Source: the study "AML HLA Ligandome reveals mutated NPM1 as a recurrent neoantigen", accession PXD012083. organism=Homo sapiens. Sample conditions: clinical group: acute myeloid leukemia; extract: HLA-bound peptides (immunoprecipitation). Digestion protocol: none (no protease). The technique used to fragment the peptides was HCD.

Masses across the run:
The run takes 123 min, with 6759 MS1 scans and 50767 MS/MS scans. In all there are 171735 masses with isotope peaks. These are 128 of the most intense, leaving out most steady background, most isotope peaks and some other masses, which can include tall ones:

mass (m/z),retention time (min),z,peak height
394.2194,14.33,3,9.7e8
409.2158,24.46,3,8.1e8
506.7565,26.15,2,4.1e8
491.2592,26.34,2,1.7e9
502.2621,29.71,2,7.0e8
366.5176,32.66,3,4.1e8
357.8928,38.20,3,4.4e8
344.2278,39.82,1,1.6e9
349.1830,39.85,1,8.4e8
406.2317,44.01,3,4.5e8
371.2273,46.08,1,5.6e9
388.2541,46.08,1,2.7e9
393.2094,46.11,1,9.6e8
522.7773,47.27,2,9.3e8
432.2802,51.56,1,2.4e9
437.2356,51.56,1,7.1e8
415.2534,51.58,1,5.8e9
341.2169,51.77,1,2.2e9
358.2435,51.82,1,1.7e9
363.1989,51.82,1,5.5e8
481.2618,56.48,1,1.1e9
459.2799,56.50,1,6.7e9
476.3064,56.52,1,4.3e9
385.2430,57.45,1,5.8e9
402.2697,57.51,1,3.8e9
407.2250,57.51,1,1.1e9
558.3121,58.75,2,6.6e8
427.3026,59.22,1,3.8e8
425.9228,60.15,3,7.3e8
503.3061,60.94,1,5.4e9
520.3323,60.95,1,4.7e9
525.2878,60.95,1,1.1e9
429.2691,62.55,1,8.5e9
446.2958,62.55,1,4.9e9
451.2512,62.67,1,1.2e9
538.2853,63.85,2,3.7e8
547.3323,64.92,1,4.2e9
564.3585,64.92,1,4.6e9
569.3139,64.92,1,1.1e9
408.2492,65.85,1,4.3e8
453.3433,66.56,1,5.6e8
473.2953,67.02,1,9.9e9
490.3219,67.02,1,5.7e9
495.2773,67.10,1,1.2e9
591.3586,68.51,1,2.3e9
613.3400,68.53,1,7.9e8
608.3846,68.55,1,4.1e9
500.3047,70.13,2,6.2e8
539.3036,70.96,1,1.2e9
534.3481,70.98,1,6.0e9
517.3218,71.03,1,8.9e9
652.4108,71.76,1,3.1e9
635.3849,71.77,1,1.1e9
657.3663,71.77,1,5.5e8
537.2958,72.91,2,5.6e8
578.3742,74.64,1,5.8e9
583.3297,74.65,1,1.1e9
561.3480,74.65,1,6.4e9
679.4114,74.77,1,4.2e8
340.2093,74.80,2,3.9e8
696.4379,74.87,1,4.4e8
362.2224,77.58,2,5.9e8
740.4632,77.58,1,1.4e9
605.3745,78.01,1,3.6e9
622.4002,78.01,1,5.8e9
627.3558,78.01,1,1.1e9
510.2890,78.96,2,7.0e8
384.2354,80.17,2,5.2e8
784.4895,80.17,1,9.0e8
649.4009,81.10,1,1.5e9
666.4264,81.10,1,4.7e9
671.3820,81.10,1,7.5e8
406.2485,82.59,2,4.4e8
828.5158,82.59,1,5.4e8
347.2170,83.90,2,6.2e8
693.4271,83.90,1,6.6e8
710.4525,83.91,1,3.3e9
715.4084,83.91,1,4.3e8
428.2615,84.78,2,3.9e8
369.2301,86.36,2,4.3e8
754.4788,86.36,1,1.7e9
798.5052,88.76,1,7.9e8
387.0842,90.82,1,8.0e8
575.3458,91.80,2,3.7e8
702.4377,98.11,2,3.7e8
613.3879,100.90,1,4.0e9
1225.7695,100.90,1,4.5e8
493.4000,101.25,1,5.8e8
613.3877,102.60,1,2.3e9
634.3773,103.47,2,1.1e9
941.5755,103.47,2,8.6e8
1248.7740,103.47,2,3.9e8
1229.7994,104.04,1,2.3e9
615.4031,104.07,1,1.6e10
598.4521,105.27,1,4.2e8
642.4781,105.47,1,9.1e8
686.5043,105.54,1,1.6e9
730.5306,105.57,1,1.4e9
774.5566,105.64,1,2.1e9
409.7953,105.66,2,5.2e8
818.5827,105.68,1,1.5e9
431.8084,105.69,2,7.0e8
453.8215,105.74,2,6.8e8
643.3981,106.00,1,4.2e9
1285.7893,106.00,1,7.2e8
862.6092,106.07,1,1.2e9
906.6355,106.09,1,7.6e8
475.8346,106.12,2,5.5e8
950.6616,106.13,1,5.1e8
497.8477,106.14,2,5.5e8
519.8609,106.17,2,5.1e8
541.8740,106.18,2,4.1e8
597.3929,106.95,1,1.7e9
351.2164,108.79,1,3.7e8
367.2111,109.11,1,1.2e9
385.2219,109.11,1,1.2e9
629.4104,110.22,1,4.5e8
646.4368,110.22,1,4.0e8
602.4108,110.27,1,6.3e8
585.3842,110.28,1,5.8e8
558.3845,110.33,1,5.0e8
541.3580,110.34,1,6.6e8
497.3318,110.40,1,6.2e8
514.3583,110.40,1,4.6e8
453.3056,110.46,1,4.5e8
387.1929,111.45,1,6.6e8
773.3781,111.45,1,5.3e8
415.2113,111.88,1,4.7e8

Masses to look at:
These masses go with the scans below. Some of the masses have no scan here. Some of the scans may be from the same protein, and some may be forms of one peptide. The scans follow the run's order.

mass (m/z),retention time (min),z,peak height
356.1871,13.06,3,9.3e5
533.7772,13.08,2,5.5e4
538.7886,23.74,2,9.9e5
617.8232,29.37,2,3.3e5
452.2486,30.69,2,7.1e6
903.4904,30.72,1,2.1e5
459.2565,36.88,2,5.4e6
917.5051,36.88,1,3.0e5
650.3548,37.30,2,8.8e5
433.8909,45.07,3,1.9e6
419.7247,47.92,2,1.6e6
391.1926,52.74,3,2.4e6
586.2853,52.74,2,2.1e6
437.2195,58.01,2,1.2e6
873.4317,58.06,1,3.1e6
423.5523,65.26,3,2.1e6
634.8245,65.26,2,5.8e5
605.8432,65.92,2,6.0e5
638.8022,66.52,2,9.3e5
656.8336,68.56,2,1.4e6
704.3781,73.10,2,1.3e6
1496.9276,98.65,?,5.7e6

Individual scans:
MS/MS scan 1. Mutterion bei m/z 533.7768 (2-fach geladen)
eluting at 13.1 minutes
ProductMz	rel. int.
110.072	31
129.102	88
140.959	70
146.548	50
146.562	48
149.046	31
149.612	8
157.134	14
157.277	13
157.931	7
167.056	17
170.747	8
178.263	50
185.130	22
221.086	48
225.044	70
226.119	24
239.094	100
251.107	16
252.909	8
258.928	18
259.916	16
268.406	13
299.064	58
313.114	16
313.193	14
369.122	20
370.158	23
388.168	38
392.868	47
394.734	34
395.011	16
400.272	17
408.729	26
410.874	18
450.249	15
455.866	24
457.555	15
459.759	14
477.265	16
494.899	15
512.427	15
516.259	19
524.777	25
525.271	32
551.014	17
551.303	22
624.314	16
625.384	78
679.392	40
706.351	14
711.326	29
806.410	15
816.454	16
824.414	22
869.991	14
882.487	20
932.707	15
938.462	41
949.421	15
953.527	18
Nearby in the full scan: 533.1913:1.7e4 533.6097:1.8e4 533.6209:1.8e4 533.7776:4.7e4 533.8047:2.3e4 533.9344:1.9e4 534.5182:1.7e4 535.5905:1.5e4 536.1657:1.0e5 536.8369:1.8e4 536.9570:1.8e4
What it could be:
#1 KNISHVHTM - secure
Source protein: U3 small nucleolar RNA-associated protein 18 homolog (UTP18, Q9Y5J1)
Annotated peaks: y2 251.107, y3 388.168, y6 711.326, y7 824.414, y8 938.462, b6 679.392, b7 816.454, b7²⁺ 408.729, y3-H2O 370.158, y7-H2O 806.410, b2-NH3 226.119, b8-H2O²⁺ 450.249, precursor-H2O²⁺ 524.777, precursor-NH3²⁺ 525.271, H immonium 110.072
Probably mixed in: IAEQPQPKR, 2+, precursor 533.80. Ions: b2 185.130, y3 400.272, y5 625.384, y7 882.487, y8 953.527

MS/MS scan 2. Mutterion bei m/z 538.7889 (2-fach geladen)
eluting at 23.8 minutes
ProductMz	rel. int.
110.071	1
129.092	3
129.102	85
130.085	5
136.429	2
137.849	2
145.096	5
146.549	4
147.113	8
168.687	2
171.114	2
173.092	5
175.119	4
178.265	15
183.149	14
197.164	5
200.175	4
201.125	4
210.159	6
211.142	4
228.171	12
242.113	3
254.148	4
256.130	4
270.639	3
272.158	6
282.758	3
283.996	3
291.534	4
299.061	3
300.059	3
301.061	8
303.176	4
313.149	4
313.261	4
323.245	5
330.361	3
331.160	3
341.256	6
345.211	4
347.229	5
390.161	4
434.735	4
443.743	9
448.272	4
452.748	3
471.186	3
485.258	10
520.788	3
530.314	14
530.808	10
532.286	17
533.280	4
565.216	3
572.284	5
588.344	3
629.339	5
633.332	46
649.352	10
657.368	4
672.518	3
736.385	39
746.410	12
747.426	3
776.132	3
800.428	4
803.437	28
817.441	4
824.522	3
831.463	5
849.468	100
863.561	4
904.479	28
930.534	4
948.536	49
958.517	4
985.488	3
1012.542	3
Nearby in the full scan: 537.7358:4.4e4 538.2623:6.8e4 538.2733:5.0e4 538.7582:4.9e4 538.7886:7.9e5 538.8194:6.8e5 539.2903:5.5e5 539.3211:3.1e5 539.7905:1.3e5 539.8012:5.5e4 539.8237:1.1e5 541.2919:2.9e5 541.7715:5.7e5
What it could be:
#1 ATTGLTTQQR - secure
Source protein: Dual E2 ubiquitin-conjugating enzyme/E3 ubiquitin-protein ligase BIRC6 (BIRC6, Q9NR09)
Annotated peaks: y1 175.119, y2 303.176, y4 532.286, y5 633.332, y6 746.410, y7 803.437, y8 904.479, y8²⁺ 452.748, b2 173.092, b4 331.160, y8-H2O²⁺ 443.743, b3-H2O 256.130, b4-H2O 313.149, a2 145.096, int. TGL-H2O 254.148, int. TGL 272.158

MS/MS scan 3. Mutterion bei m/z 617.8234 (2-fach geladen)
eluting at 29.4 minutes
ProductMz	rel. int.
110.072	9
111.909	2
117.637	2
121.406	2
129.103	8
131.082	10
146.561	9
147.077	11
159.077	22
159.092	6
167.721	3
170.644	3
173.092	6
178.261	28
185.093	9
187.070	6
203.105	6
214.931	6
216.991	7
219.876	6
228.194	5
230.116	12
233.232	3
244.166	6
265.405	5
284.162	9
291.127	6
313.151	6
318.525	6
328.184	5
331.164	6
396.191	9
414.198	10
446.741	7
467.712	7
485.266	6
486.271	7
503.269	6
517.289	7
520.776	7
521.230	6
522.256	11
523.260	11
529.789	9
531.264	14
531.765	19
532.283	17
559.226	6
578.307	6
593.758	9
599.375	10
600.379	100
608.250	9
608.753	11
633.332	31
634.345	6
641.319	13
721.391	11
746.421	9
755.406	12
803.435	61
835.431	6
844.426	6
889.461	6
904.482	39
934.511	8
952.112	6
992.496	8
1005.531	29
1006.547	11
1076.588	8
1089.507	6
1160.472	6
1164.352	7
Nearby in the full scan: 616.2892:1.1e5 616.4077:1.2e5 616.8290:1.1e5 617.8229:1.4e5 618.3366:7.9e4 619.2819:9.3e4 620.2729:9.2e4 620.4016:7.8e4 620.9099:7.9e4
Relative to scan 2, the neutral mass is about 158.07 Da heavier. Shared peaks include scan 2's y4, y5, y6, y7 and y8. Shifted by that mass: that scan's b2 to 331.164 (b4 here).
What it could be:
#1 SAATTGLTTQQR - secure
Source protein: Dual E2 ubiquitin-conjugating enzyme/E3 ubiquitin-protein ligase BIRC6 (BIRC6, Q9NR09)
Annotated peaks: y4 532.283, y5 633.332, y6 746.421, y7 803.435, y8 904.482, y9 1005.531, y9²⁺ 503.269, y10 1076.588, b2 159.077, b3 230.116, b4 331.164, y10-H2O²⁺ 529.789, b4-H2O 313.151, b5-H2O 414.198, a2 131.082

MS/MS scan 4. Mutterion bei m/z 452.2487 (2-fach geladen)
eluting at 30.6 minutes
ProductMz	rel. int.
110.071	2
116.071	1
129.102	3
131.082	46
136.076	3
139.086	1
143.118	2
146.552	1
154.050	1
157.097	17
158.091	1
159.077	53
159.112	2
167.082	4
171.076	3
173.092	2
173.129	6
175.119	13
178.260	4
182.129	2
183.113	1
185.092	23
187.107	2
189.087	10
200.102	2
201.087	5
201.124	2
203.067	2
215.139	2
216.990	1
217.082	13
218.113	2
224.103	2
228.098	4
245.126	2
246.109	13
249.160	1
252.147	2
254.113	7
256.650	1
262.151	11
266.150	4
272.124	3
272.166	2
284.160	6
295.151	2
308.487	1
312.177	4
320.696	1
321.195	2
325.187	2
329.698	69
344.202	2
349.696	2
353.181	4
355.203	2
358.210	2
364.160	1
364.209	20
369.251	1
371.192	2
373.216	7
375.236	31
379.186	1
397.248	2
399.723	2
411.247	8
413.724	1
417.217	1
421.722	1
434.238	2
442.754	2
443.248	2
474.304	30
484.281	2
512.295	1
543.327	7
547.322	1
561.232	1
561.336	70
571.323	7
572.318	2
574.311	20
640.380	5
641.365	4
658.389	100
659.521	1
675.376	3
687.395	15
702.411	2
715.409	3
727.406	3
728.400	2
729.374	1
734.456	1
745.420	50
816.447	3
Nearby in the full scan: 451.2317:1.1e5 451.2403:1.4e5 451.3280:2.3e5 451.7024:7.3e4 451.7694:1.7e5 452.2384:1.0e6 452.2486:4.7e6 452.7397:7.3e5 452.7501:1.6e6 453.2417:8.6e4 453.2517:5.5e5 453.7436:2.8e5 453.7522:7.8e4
What it could be:
#1 SASPSVISR - secure
Source protein: Uncharacterized protein KIAA1958 (KIAA1958, Q8N8K9)
Annotated peaks: y1 175.119, y2 262.151, y3 375.236, y4 474.304, y5 561.336, y6 658.389, y6²⁺ 329.698, y7 745.420, y7²⁺ 373.216, b2 159.077, b3 246.109, b8 729.374, y1-NH3 158.091, y2-NH3 245.126, y3-NH3 358.210, y5-H2O 543.327, y5-H2O²⁺ 272.166, y6-H2O 640.380, y6-NH3 641.365, y6-H2O²⁺ 320.696, y7-H2O 727.406, y7-NH3 728.400, y7-H2O²⁺ 364.209, y8-H2O²⁺ 399.723, b3-H2O 228.098, a2 131.082, a3 218.113, precursor-H2O²⁺ 443.248, int. SP-CO 157.097, int. SV-CO 159.112, int. SP-H2O 167.082, int. IS-CO 173.129, int. IS-H2O 183.113, int. SP 185.092, int. SV 187.107, int. IS 201.124, int. SPS-H2O 254.113, int. PSV-H2O 266.150, int. SPS 272.124, int. PSV 284.160, int. SPSV 371.192, int. PSVI 397.248

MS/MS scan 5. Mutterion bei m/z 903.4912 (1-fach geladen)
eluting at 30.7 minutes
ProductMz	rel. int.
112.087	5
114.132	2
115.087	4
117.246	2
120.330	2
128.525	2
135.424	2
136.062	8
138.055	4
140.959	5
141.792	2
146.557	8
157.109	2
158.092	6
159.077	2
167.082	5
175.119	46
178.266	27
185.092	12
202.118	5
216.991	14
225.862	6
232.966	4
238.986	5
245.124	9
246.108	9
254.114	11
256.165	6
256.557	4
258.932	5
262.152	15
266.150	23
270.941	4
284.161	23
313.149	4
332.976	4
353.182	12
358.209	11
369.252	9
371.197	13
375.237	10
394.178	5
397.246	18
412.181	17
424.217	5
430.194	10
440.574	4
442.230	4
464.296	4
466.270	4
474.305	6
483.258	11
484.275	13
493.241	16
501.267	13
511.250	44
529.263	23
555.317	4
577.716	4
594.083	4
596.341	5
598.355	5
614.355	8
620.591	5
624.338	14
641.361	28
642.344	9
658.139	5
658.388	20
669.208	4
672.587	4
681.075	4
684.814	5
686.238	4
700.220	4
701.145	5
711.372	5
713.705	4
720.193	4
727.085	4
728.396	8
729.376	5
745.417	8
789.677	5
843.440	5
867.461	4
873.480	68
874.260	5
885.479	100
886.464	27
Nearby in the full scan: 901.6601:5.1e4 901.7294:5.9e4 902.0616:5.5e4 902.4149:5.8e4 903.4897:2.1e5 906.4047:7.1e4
The same neutral mass as scan 4, at another charge and at about the same time. The peaks in common include that scan's b3, b8, y1, y2, y3, y4, y6 and y7.
What it could be:
#1 SASPSVISR - secure
Source protein: Uncharacterized protein KIAA1958 (KIAA1958, Q8N8K9)
Annotated peaks: y1 175.119, y2 262.152, y3 375.237, y4 474.305, y6 658.388, y7 745.417, b2 159.077, b3 246.108, b5 430.194, b6 529.263, b7 642.344, b8 729.376, y1-H2O 157.109, y6-NH3 641.361, y7-NH3 728.396, b5-H2O 412.181, b6-H2O 511.250, b7-H2O 624.338, b8-H2O 711.372, a6 501.267, a7 614.355, precursor-H2O 885.479, precursor-NH3 886.464, int. SP-H2O 167.082, int. SP 185.092, int. PSV-H2O 266.150, int. PSV 284.161, int. PSVI 397.246, int. PSVIS 484.275, R-NH3 immonium 112.087

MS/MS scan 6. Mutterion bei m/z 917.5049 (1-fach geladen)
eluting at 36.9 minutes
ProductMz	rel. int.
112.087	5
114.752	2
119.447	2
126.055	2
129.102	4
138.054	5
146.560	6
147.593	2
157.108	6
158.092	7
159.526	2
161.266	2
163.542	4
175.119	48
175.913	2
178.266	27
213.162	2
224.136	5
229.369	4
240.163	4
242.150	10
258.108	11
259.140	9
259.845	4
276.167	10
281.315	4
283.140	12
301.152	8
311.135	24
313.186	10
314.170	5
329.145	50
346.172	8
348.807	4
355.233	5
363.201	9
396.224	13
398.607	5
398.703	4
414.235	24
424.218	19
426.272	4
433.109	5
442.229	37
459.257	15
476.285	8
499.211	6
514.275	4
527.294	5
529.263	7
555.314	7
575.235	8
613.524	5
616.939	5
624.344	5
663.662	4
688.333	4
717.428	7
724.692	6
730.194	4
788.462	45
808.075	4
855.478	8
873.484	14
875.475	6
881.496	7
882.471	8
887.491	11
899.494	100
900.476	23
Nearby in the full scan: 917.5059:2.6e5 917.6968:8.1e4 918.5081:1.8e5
What it could be:
#1 EAGAIISTR - secure
Source protein: Cytosolic acyl coenzyme A thioester hydrolase (ACOT7, O00154) (or a close relative)
Annotated peaks: y1 175.119, y2 276.167, y3 363.201, y4 476.285, y7 717.428, y8 788.462, b3 258.108, b4 329.145, b5 442.229, b6 555.314, y1-H2O 157.108, y4-NH3 459.257, b4-H2O 311.135, b5-H2O 424.218, b7-H2O 624.344, a4 301.152, a5 414.235, precursor-H2O 899.494, precursor-NH3 900.476, int. GAI 242.150, int. AGAI 313.186, int. GAII 355.233, R-NH3 immonium 112.087

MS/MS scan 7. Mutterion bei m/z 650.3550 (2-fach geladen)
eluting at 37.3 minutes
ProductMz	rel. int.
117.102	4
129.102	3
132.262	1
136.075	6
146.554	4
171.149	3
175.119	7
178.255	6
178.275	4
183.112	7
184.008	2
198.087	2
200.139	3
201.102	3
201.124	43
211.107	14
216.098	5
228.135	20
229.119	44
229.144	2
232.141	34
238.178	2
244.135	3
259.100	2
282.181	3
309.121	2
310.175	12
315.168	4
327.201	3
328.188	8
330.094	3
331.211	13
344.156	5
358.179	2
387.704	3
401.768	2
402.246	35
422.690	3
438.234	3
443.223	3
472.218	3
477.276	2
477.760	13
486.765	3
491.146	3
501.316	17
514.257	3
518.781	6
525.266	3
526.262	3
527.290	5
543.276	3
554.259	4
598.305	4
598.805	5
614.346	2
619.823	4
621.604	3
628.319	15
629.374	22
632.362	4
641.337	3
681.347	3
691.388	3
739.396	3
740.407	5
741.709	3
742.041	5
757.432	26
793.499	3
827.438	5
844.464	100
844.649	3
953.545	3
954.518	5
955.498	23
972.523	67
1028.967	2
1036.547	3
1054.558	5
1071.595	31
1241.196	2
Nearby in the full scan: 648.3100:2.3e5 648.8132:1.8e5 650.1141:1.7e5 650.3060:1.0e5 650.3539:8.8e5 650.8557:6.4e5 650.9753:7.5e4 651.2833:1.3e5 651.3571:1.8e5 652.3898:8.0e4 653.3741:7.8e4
What it could be:
#1 EVVQSQQVAVGR - secure
Source protein: Rho guanine nucleotide exchange factor 1 (ARHGEF1, Q92888)
Annotated peaks: y1 175.119, y2 232.141, y3 331.211, y4 402.246, y5 501.316, y6 629.374, y7 757.432, y8 844.464, y9 972.523, y9²⁺ 486.765, y10 1071.595, b2 229.119, b3 328.188, b5 543.276, y7-NH3 740.407, y8-NH3 827.438, y9-H2O 954.518, y9-NH3 955.498, y9-H2O²⁺ 477.760, y10-NH3 1054.558, y10-H2O²⁺ 527.290, b2-H2O 211.107, b3-H2O 310.175, b4-H2O 438.234, b5-H2O 525.266, a2 201.124, int. QS-H2O 198.087, int. VQ-CO 200.139, int. QS 216.098, int. VQ 228.135, int. VQS 315.168, int. VVQ 327.201, int. QSQ 344.156, int. VQSQ 443.223, int. QSQQ 472.218

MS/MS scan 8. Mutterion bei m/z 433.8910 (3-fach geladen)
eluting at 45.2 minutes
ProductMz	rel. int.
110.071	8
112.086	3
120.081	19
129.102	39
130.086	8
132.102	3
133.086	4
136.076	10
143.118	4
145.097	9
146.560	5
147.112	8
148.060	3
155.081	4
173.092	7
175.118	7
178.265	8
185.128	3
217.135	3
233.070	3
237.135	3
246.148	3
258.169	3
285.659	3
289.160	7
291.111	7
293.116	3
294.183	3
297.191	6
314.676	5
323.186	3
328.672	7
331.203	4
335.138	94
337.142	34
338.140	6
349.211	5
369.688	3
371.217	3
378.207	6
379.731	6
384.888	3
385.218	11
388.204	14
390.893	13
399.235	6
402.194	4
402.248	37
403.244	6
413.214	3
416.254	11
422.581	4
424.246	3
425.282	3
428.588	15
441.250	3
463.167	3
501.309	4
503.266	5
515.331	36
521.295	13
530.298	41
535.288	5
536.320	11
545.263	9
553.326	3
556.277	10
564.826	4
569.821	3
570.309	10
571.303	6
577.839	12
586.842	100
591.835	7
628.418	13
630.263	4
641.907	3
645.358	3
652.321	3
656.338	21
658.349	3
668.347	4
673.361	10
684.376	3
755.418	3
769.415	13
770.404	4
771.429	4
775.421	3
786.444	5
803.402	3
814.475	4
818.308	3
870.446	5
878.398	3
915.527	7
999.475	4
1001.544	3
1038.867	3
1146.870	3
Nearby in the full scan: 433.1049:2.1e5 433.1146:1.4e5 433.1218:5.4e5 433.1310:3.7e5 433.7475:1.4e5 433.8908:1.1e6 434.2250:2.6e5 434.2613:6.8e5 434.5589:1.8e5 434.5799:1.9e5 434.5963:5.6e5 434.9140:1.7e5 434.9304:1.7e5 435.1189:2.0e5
What it could be:
#1 KTAEDAKDFFK - probable
Source protein: Prefoldin subunit 5 (PFDN5, Q99471)
Annotated peaks: y1 147.112, y2 294.183, y3 441.250, y4 556.277, y5 684.376, y6 755.418, y6²⁺ 378.207, y7 870.446, y8 999.475, b5 545.263, y1-H2O 129.102, y1-NH3 130.086, y6-NH3²⁺ 369.688, F immonium 120.081

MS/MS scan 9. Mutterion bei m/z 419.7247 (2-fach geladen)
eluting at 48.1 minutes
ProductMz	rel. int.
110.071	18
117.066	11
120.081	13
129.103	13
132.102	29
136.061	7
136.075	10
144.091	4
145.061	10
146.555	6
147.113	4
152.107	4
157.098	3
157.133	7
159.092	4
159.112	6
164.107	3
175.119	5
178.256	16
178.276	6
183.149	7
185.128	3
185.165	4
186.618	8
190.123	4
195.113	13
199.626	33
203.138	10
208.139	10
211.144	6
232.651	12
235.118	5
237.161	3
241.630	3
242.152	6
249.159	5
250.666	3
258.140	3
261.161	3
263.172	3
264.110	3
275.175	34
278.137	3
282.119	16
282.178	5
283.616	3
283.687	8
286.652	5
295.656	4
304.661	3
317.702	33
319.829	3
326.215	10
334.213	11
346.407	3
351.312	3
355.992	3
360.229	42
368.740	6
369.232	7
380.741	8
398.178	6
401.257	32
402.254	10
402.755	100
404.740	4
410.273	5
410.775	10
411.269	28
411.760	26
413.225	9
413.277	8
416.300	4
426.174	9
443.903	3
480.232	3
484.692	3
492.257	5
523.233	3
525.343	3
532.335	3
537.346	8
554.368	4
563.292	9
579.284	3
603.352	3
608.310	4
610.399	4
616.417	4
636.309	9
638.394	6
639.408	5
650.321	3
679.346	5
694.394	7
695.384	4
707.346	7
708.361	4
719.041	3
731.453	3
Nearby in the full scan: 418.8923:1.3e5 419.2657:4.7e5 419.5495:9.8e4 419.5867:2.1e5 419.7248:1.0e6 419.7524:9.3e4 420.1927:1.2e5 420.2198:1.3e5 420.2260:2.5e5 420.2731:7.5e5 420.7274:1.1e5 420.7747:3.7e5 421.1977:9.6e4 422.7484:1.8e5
What it could be:
#1 GSSGHPLAL - probable
Source protein: Adhesion G protein-coupled receptor A2 (ADGRA2, Q96PE1)
Annotated peaks: y1 132.102, y2 203.138, y4 413.277, y7 694.394, b2 145.061, b5 426.174, b6 523.233, b7 636.309, b8 707.346, y2-H2O 185.128, a2 117.066, a5 398.178, H immonium 110.071

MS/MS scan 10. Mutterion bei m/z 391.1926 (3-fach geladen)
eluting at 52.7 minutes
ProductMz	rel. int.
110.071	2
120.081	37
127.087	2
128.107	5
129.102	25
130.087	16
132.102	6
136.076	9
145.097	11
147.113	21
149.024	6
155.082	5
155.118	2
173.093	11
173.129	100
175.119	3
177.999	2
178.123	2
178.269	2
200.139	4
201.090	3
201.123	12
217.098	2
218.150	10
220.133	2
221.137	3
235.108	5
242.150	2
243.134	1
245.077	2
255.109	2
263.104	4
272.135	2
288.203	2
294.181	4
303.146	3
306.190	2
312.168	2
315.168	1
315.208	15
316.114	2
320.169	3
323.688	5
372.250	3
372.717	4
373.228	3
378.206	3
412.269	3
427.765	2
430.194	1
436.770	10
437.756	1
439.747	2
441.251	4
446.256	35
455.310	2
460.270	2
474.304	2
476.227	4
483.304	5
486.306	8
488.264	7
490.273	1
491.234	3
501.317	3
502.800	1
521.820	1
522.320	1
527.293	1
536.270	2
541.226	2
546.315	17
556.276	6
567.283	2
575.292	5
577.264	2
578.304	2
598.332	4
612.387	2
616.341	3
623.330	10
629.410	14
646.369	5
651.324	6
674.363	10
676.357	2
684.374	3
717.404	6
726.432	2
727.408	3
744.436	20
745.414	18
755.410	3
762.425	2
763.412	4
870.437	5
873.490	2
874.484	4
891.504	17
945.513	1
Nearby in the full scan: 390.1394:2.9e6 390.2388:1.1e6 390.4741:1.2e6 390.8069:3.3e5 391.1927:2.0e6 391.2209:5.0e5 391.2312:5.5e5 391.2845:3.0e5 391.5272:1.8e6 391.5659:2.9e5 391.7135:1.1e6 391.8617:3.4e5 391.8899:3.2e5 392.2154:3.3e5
Against scan 8, this peptide measures about 128.10 Da lighter. The peaks in common include that scan's y1, y2, y3, y4, y5, y6, y6²⁺ and y7.
What it could be:
#1 TAEDAKDFFK - secure
Source protein: Prefoldin subunit 5 (PFDN5, Q99471)
Annotated peaks: y1 147.113, y2 294.181, y3 441.251, y4 556.276, y5 684.374, y6 755.410, y6²⁺ 378.206, y7 870.437, b2 173.093, y1-H2O 129.102, y1-NH3 130.087, y8-H2O²⁺ 491.234, b2-H2O 155.082, a2 145.097, F immonium 120.081

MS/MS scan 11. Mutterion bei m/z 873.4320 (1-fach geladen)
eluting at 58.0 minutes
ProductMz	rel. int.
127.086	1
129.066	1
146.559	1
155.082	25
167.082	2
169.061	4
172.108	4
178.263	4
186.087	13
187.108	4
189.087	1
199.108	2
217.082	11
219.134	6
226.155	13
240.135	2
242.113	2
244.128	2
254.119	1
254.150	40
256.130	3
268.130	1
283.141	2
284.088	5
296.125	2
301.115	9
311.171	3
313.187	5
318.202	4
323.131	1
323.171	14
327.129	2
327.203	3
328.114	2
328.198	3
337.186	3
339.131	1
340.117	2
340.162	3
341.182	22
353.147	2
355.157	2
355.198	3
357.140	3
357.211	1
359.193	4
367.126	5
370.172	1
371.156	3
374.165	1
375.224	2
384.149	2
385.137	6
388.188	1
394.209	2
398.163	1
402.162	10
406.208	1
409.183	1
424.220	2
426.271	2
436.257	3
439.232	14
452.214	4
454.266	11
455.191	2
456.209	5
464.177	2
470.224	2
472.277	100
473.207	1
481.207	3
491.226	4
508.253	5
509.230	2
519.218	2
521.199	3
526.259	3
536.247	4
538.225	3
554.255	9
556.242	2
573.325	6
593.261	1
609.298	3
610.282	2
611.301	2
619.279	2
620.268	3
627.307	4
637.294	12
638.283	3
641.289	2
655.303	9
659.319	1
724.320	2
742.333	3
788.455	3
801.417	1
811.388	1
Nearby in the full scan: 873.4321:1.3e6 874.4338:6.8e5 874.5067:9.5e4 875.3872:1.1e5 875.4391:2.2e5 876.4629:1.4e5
What it could be:
#1 GQDTPGVSL - secure
Source protein: Rho guanine nucleotide exchange factor 1 (ARHGEF1, Q92888)
Annotated peaks: y2 219.134, y3 318.202, y4 375.224, y5 472.277, y6 573.325, b2 186.087, b3 301.115, b4 402.162, b7 655.303, b8 742.333, y4-H2O 357.211, y5-H2O 454.266, b4-H2O 384.149, b4-NH3 385.137, b5-H2O 481.207, b6-H2O 538.225, b7-H2O 637.294, b7-NH3 638.283, b8-H2O 724.320, a4 374.165, a7 627.307, int. GVS 244.128, int. PGV 254.150, int. TPG 256.130, int. PGVS 341.182, int. TPGV 355.198, int. DTPG 371.156

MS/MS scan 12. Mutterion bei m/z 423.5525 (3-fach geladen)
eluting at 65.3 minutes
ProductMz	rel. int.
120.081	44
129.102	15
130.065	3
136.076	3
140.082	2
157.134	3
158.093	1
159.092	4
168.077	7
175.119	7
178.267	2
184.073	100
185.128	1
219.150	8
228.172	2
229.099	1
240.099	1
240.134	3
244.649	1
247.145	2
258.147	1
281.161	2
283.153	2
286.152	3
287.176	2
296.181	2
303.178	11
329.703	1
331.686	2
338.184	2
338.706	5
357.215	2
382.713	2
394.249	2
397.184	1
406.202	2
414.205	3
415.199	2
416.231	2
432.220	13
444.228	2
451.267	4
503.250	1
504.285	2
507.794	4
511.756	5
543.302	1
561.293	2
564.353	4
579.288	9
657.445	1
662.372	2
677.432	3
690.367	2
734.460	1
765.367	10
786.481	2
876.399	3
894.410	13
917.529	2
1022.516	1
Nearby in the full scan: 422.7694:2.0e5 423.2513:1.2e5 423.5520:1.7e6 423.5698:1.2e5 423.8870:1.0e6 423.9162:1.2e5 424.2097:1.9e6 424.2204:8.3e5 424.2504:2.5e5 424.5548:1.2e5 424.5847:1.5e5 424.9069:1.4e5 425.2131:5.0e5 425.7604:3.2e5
What it could be:
#1 FVKEWFEQR - secure
Source protein: Zinc finger E-box-binding homeobox 2 (ZEB2, O60315)
Annotated peaks: y1 175.119, y2 303.178, y3 432.220, y4 579.288, y5 765.367, y6 894.410, y7 1022.516, y7²⁺ 511.756, y8²⁺ 561.293, b2 247.145, b4 504.285, b5 690.367, y1-NH3 158.093, y2-NH3 286.152, y3-H2O 414.205, y3-NH3 415.199, y6-H2O 876.399, y7-NH3²⁺ 503.250, a2 219.150, int. VK 228.172, int. KE-H2O 240.134, int. KE 258.147, int. VKE 357.215, int. KEW 444.228, F immonium 120.081, W immonium 159.092

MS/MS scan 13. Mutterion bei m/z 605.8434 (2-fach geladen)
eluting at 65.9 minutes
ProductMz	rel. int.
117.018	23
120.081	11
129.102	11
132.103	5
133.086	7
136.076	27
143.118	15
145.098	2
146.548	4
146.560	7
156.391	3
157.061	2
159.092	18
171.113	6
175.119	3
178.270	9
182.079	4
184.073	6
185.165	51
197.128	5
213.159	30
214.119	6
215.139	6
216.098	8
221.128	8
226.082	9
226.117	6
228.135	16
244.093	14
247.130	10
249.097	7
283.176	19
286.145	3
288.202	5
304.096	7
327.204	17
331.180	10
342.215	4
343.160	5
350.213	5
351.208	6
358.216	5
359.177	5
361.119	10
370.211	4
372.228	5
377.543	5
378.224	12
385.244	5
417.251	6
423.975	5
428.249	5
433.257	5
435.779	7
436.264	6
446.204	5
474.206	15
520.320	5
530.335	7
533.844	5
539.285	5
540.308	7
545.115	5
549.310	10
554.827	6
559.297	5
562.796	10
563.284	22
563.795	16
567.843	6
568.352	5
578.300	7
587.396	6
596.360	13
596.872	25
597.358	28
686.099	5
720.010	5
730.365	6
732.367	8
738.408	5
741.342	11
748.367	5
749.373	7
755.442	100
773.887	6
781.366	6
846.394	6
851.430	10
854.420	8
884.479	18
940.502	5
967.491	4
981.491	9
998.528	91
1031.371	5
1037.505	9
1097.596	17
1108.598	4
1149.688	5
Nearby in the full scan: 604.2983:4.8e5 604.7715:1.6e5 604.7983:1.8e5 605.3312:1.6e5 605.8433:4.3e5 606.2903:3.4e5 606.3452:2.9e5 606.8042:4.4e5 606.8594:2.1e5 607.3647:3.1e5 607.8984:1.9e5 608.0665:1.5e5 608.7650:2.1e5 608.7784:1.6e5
What it could be:
#1 IVNEPQLERL - secure
Source protein: Dual E2 ubiquitin-conjugating enzyme/E3 ubiquitin-protein ligase BIRC6 (BIRC6, Q9NR09)
Annotated peaks: y1 132.103, y2 288.202, y3 417.251, y4 530.335, y6 755.442, y6²⁺ 378.224, y7 884.479, y8 998.528, y9 1097.596, y9²⁺ 549.310, b2 213.159, b3 327.204, y6-NH3 738.408, y8-NH3 981.491, a2 185.165, int. VNE 343.160

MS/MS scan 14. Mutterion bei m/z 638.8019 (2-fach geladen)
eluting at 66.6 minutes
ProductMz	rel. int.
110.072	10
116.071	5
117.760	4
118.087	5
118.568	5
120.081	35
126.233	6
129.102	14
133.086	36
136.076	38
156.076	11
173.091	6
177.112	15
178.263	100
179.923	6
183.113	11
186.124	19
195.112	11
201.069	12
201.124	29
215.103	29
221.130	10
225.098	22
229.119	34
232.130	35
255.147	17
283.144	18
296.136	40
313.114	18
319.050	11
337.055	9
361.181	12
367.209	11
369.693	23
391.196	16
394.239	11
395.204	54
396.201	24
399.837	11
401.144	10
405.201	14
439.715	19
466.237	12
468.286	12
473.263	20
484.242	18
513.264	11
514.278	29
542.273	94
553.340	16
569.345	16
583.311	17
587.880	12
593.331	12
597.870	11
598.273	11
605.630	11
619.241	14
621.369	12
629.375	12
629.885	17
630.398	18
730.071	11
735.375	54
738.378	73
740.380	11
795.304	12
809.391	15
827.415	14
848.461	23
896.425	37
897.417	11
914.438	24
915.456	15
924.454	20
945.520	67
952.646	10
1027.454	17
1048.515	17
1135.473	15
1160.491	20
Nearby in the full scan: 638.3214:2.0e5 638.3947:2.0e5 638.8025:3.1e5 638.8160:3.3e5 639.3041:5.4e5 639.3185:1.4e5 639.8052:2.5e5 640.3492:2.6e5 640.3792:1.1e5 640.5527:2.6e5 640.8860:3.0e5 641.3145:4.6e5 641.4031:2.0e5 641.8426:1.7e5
What it could be:
#1 SHAVFPTSSMNV - secure
Source protein: Beta-adducin (ADD2, P35612)
Annotated peaks: y1 118.087, y2 232.130, b2 225.098, b3 296.136, b4 395.204, b5 542.273, b7 740.380, b8 827.415, b9 914.438, y2-NH3 215.103, b8-H2O 809.391, b8-H2O²⁺ 405.201, b9-H2O 896.425, a4 367.209, a5 514.278, H immonium 110.072, F immonium 120.081

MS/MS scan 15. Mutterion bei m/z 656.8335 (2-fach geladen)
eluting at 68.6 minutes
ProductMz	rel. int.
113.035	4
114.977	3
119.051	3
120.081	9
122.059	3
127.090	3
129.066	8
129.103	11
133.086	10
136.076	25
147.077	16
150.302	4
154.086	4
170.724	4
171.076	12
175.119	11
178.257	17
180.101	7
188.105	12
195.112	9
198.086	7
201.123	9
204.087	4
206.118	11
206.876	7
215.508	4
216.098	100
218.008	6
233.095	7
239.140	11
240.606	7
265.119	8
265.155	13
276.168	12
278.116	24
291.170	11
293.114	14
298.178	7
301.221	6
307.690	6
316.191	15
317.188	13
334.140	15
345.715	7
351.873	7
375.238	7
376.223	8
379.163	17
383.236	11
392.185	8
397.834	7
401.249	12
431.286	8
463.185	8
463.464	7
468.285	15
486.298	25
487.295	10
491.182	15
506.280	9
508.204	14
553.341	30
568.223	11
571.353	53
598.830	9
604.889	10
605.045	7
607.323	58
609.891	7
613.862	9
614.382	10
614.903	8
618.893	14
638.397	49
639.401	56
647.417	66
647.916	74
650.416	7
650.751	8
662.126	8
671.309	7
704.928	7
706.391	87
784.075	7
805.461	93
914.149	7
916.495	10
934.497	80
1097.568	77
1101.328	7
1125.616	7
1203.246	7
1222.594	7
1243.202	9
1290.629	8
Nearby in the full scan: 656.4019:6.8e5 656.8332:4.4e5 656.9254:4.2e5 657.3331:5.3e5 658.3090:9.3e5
What it could be:
#1 TNYEVVTMVTR - secure
Source protein: Tyrosine-protein kinase Tec (TEC, P42680)
Annotated peaks: y1 175.119, y2 276.168, y3 375.238, y4 506.280, y5 607.323, y6 706.391, y7 805.461, y8 934.497, y9 1097.568, b2 216.098, b3 379.163, b4 508.204, y8-H2O 916.495, b2-H2O 198.086, b4-NH3 491.182, a2 188.105, int. YEV 392.185, Y immonium 136.076

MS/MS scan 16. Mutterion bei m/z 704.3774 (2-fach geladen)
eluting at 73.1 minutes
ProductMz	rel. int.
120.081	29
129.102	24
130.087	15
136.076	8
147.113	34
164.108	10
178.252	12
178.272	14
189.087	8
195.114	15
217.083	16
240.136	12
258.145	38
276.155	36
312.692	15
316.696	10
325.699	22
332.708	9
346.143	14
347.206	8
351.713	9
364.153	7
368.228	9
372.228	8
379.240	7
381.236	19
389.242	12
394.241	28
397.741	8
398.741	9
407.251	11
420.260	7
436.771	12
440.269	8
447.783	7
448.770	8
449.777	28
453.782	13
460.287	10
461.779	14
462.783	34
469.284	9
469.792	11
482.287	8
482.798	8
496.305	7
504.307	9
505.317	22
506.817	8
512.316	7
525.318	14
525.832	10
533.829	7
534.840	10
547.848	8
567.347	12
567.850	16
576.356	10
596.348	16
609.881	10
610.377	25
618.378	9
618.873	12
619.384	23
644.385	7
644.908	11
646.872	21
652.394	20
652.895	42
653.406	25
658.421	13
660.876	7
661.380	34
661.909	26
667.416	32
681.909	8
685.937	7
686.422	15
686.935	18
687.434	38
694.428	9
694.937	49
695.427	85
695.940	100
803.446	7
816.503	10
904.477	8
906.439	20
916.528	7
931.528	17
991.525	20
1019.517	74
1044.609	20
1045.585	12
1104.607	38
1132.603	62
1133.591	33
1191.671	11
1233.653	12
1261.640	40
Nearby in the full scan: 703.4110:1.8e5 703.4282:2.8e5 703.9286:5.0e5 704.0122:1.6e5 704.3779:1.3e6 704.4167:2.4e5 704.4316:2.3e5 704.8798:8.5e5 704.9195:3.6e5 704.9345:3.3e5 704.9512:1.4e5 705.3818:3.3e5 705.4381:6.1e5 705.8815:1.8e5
What it could be:
#1 DTFLDRTGLIEK - secure
Source protein: Kanadaptin (SLC4A1AP, Q9BWU0)
Annotated peaks: y1 147.113, y2 276.155, y3 389.242, y7 816.503, y8 931.528, y9 1044.609, y10 1191.671, y10²⁺ 596.348, y11²⁺ 646.872, b2 217.083, b3 364.153, b8 906.439, b9 1019.517, b10 1132.603, b11 1261.640, y1-H2O 129.102, y1-NH3 130.087, y2-H2O 258.145, b3-H2O 346.143, a2 189.087, a9 991.525, a10 1104.607, a11 1233.653, F immonium 120.081

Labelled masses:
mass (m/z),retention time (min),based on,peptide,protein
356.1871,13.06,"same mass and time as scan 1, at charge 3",KNISHVHTM,UTP18
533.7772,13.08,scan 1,KNISHVHTM,UTP18
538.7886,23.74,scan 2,ATTGLTTQQR,BIRC6
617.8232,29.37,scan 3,SAATTGLTTQQR,BIRC6
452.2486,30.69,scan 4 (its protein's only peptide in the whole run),SASPSVISR,KIAA1958 (rests on one peptide)
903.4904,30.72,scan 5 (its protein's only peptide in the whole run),SASPSVISR,KIAA1958 (rests on one peptide)
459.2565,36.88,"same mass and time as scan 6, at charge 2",EAGAIISTR,ACOT7 (or a close relative)
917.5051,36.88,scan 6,EAGAIISTR,ACOT7 (or a close relative)
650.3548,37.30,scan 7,EVVQSQQVAVGR,ARHGEF1
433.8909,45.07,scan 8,KTAEDAKDFFK,PFDN5
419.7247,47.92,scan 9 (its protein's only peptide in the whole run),GSSGHPLAL,ADGRA2 (rests on one peptide)
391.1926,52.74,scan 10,TAEDAKDFFK,PFDN5
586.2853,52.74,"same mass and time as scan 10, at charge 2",TAEDAKDFFK,PFDN5
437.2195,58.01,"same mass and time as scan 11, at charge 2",GQDTPGVSL,ARHGEF1
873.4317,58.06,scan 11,GQDTPGVSL,ARHGEF1
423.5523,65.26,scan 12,FVKEWFEQR,ZEB2
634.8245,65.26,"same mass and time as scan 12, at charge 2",FVKEWFEQR,ZEB2
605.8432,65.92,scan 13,IVNEPQLERL,BIRC6
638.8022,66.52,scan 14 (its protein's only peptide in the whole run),SHAVFPTSSMNV,ADD2 (rests on one peptide)
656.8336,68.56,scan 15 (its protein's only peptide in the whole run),TNYEVVTMVTR,TEC (rests on one peptide)
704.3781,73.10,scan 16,DTFLDRTGLIEK,SLC4A1AP
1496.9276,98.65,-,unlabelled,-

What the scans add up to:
- Scans 2, 3 and 13: 3 peptides of Dual E2 ubiquitin-conjugating enzyme/E3 ubiquitin-protein ligase BIRC6 (BIRC6, Q9NR09). These scans cover residues 2374-2383 and 3745-3756 of its 4857 residues.
- Scans 7 and 11: 2 peptides of Rho guanine nucleotide exchange factor 1 (ARHGEF1, Q92888). These scans cover residues 141-152 and 318-326 of its 912 residues.
- Scans 8 and 10: 2 peptides of Prefoldin subunit 5 (PFDN5, Q99471). These scans cover residues 94-104 of its 154 residues.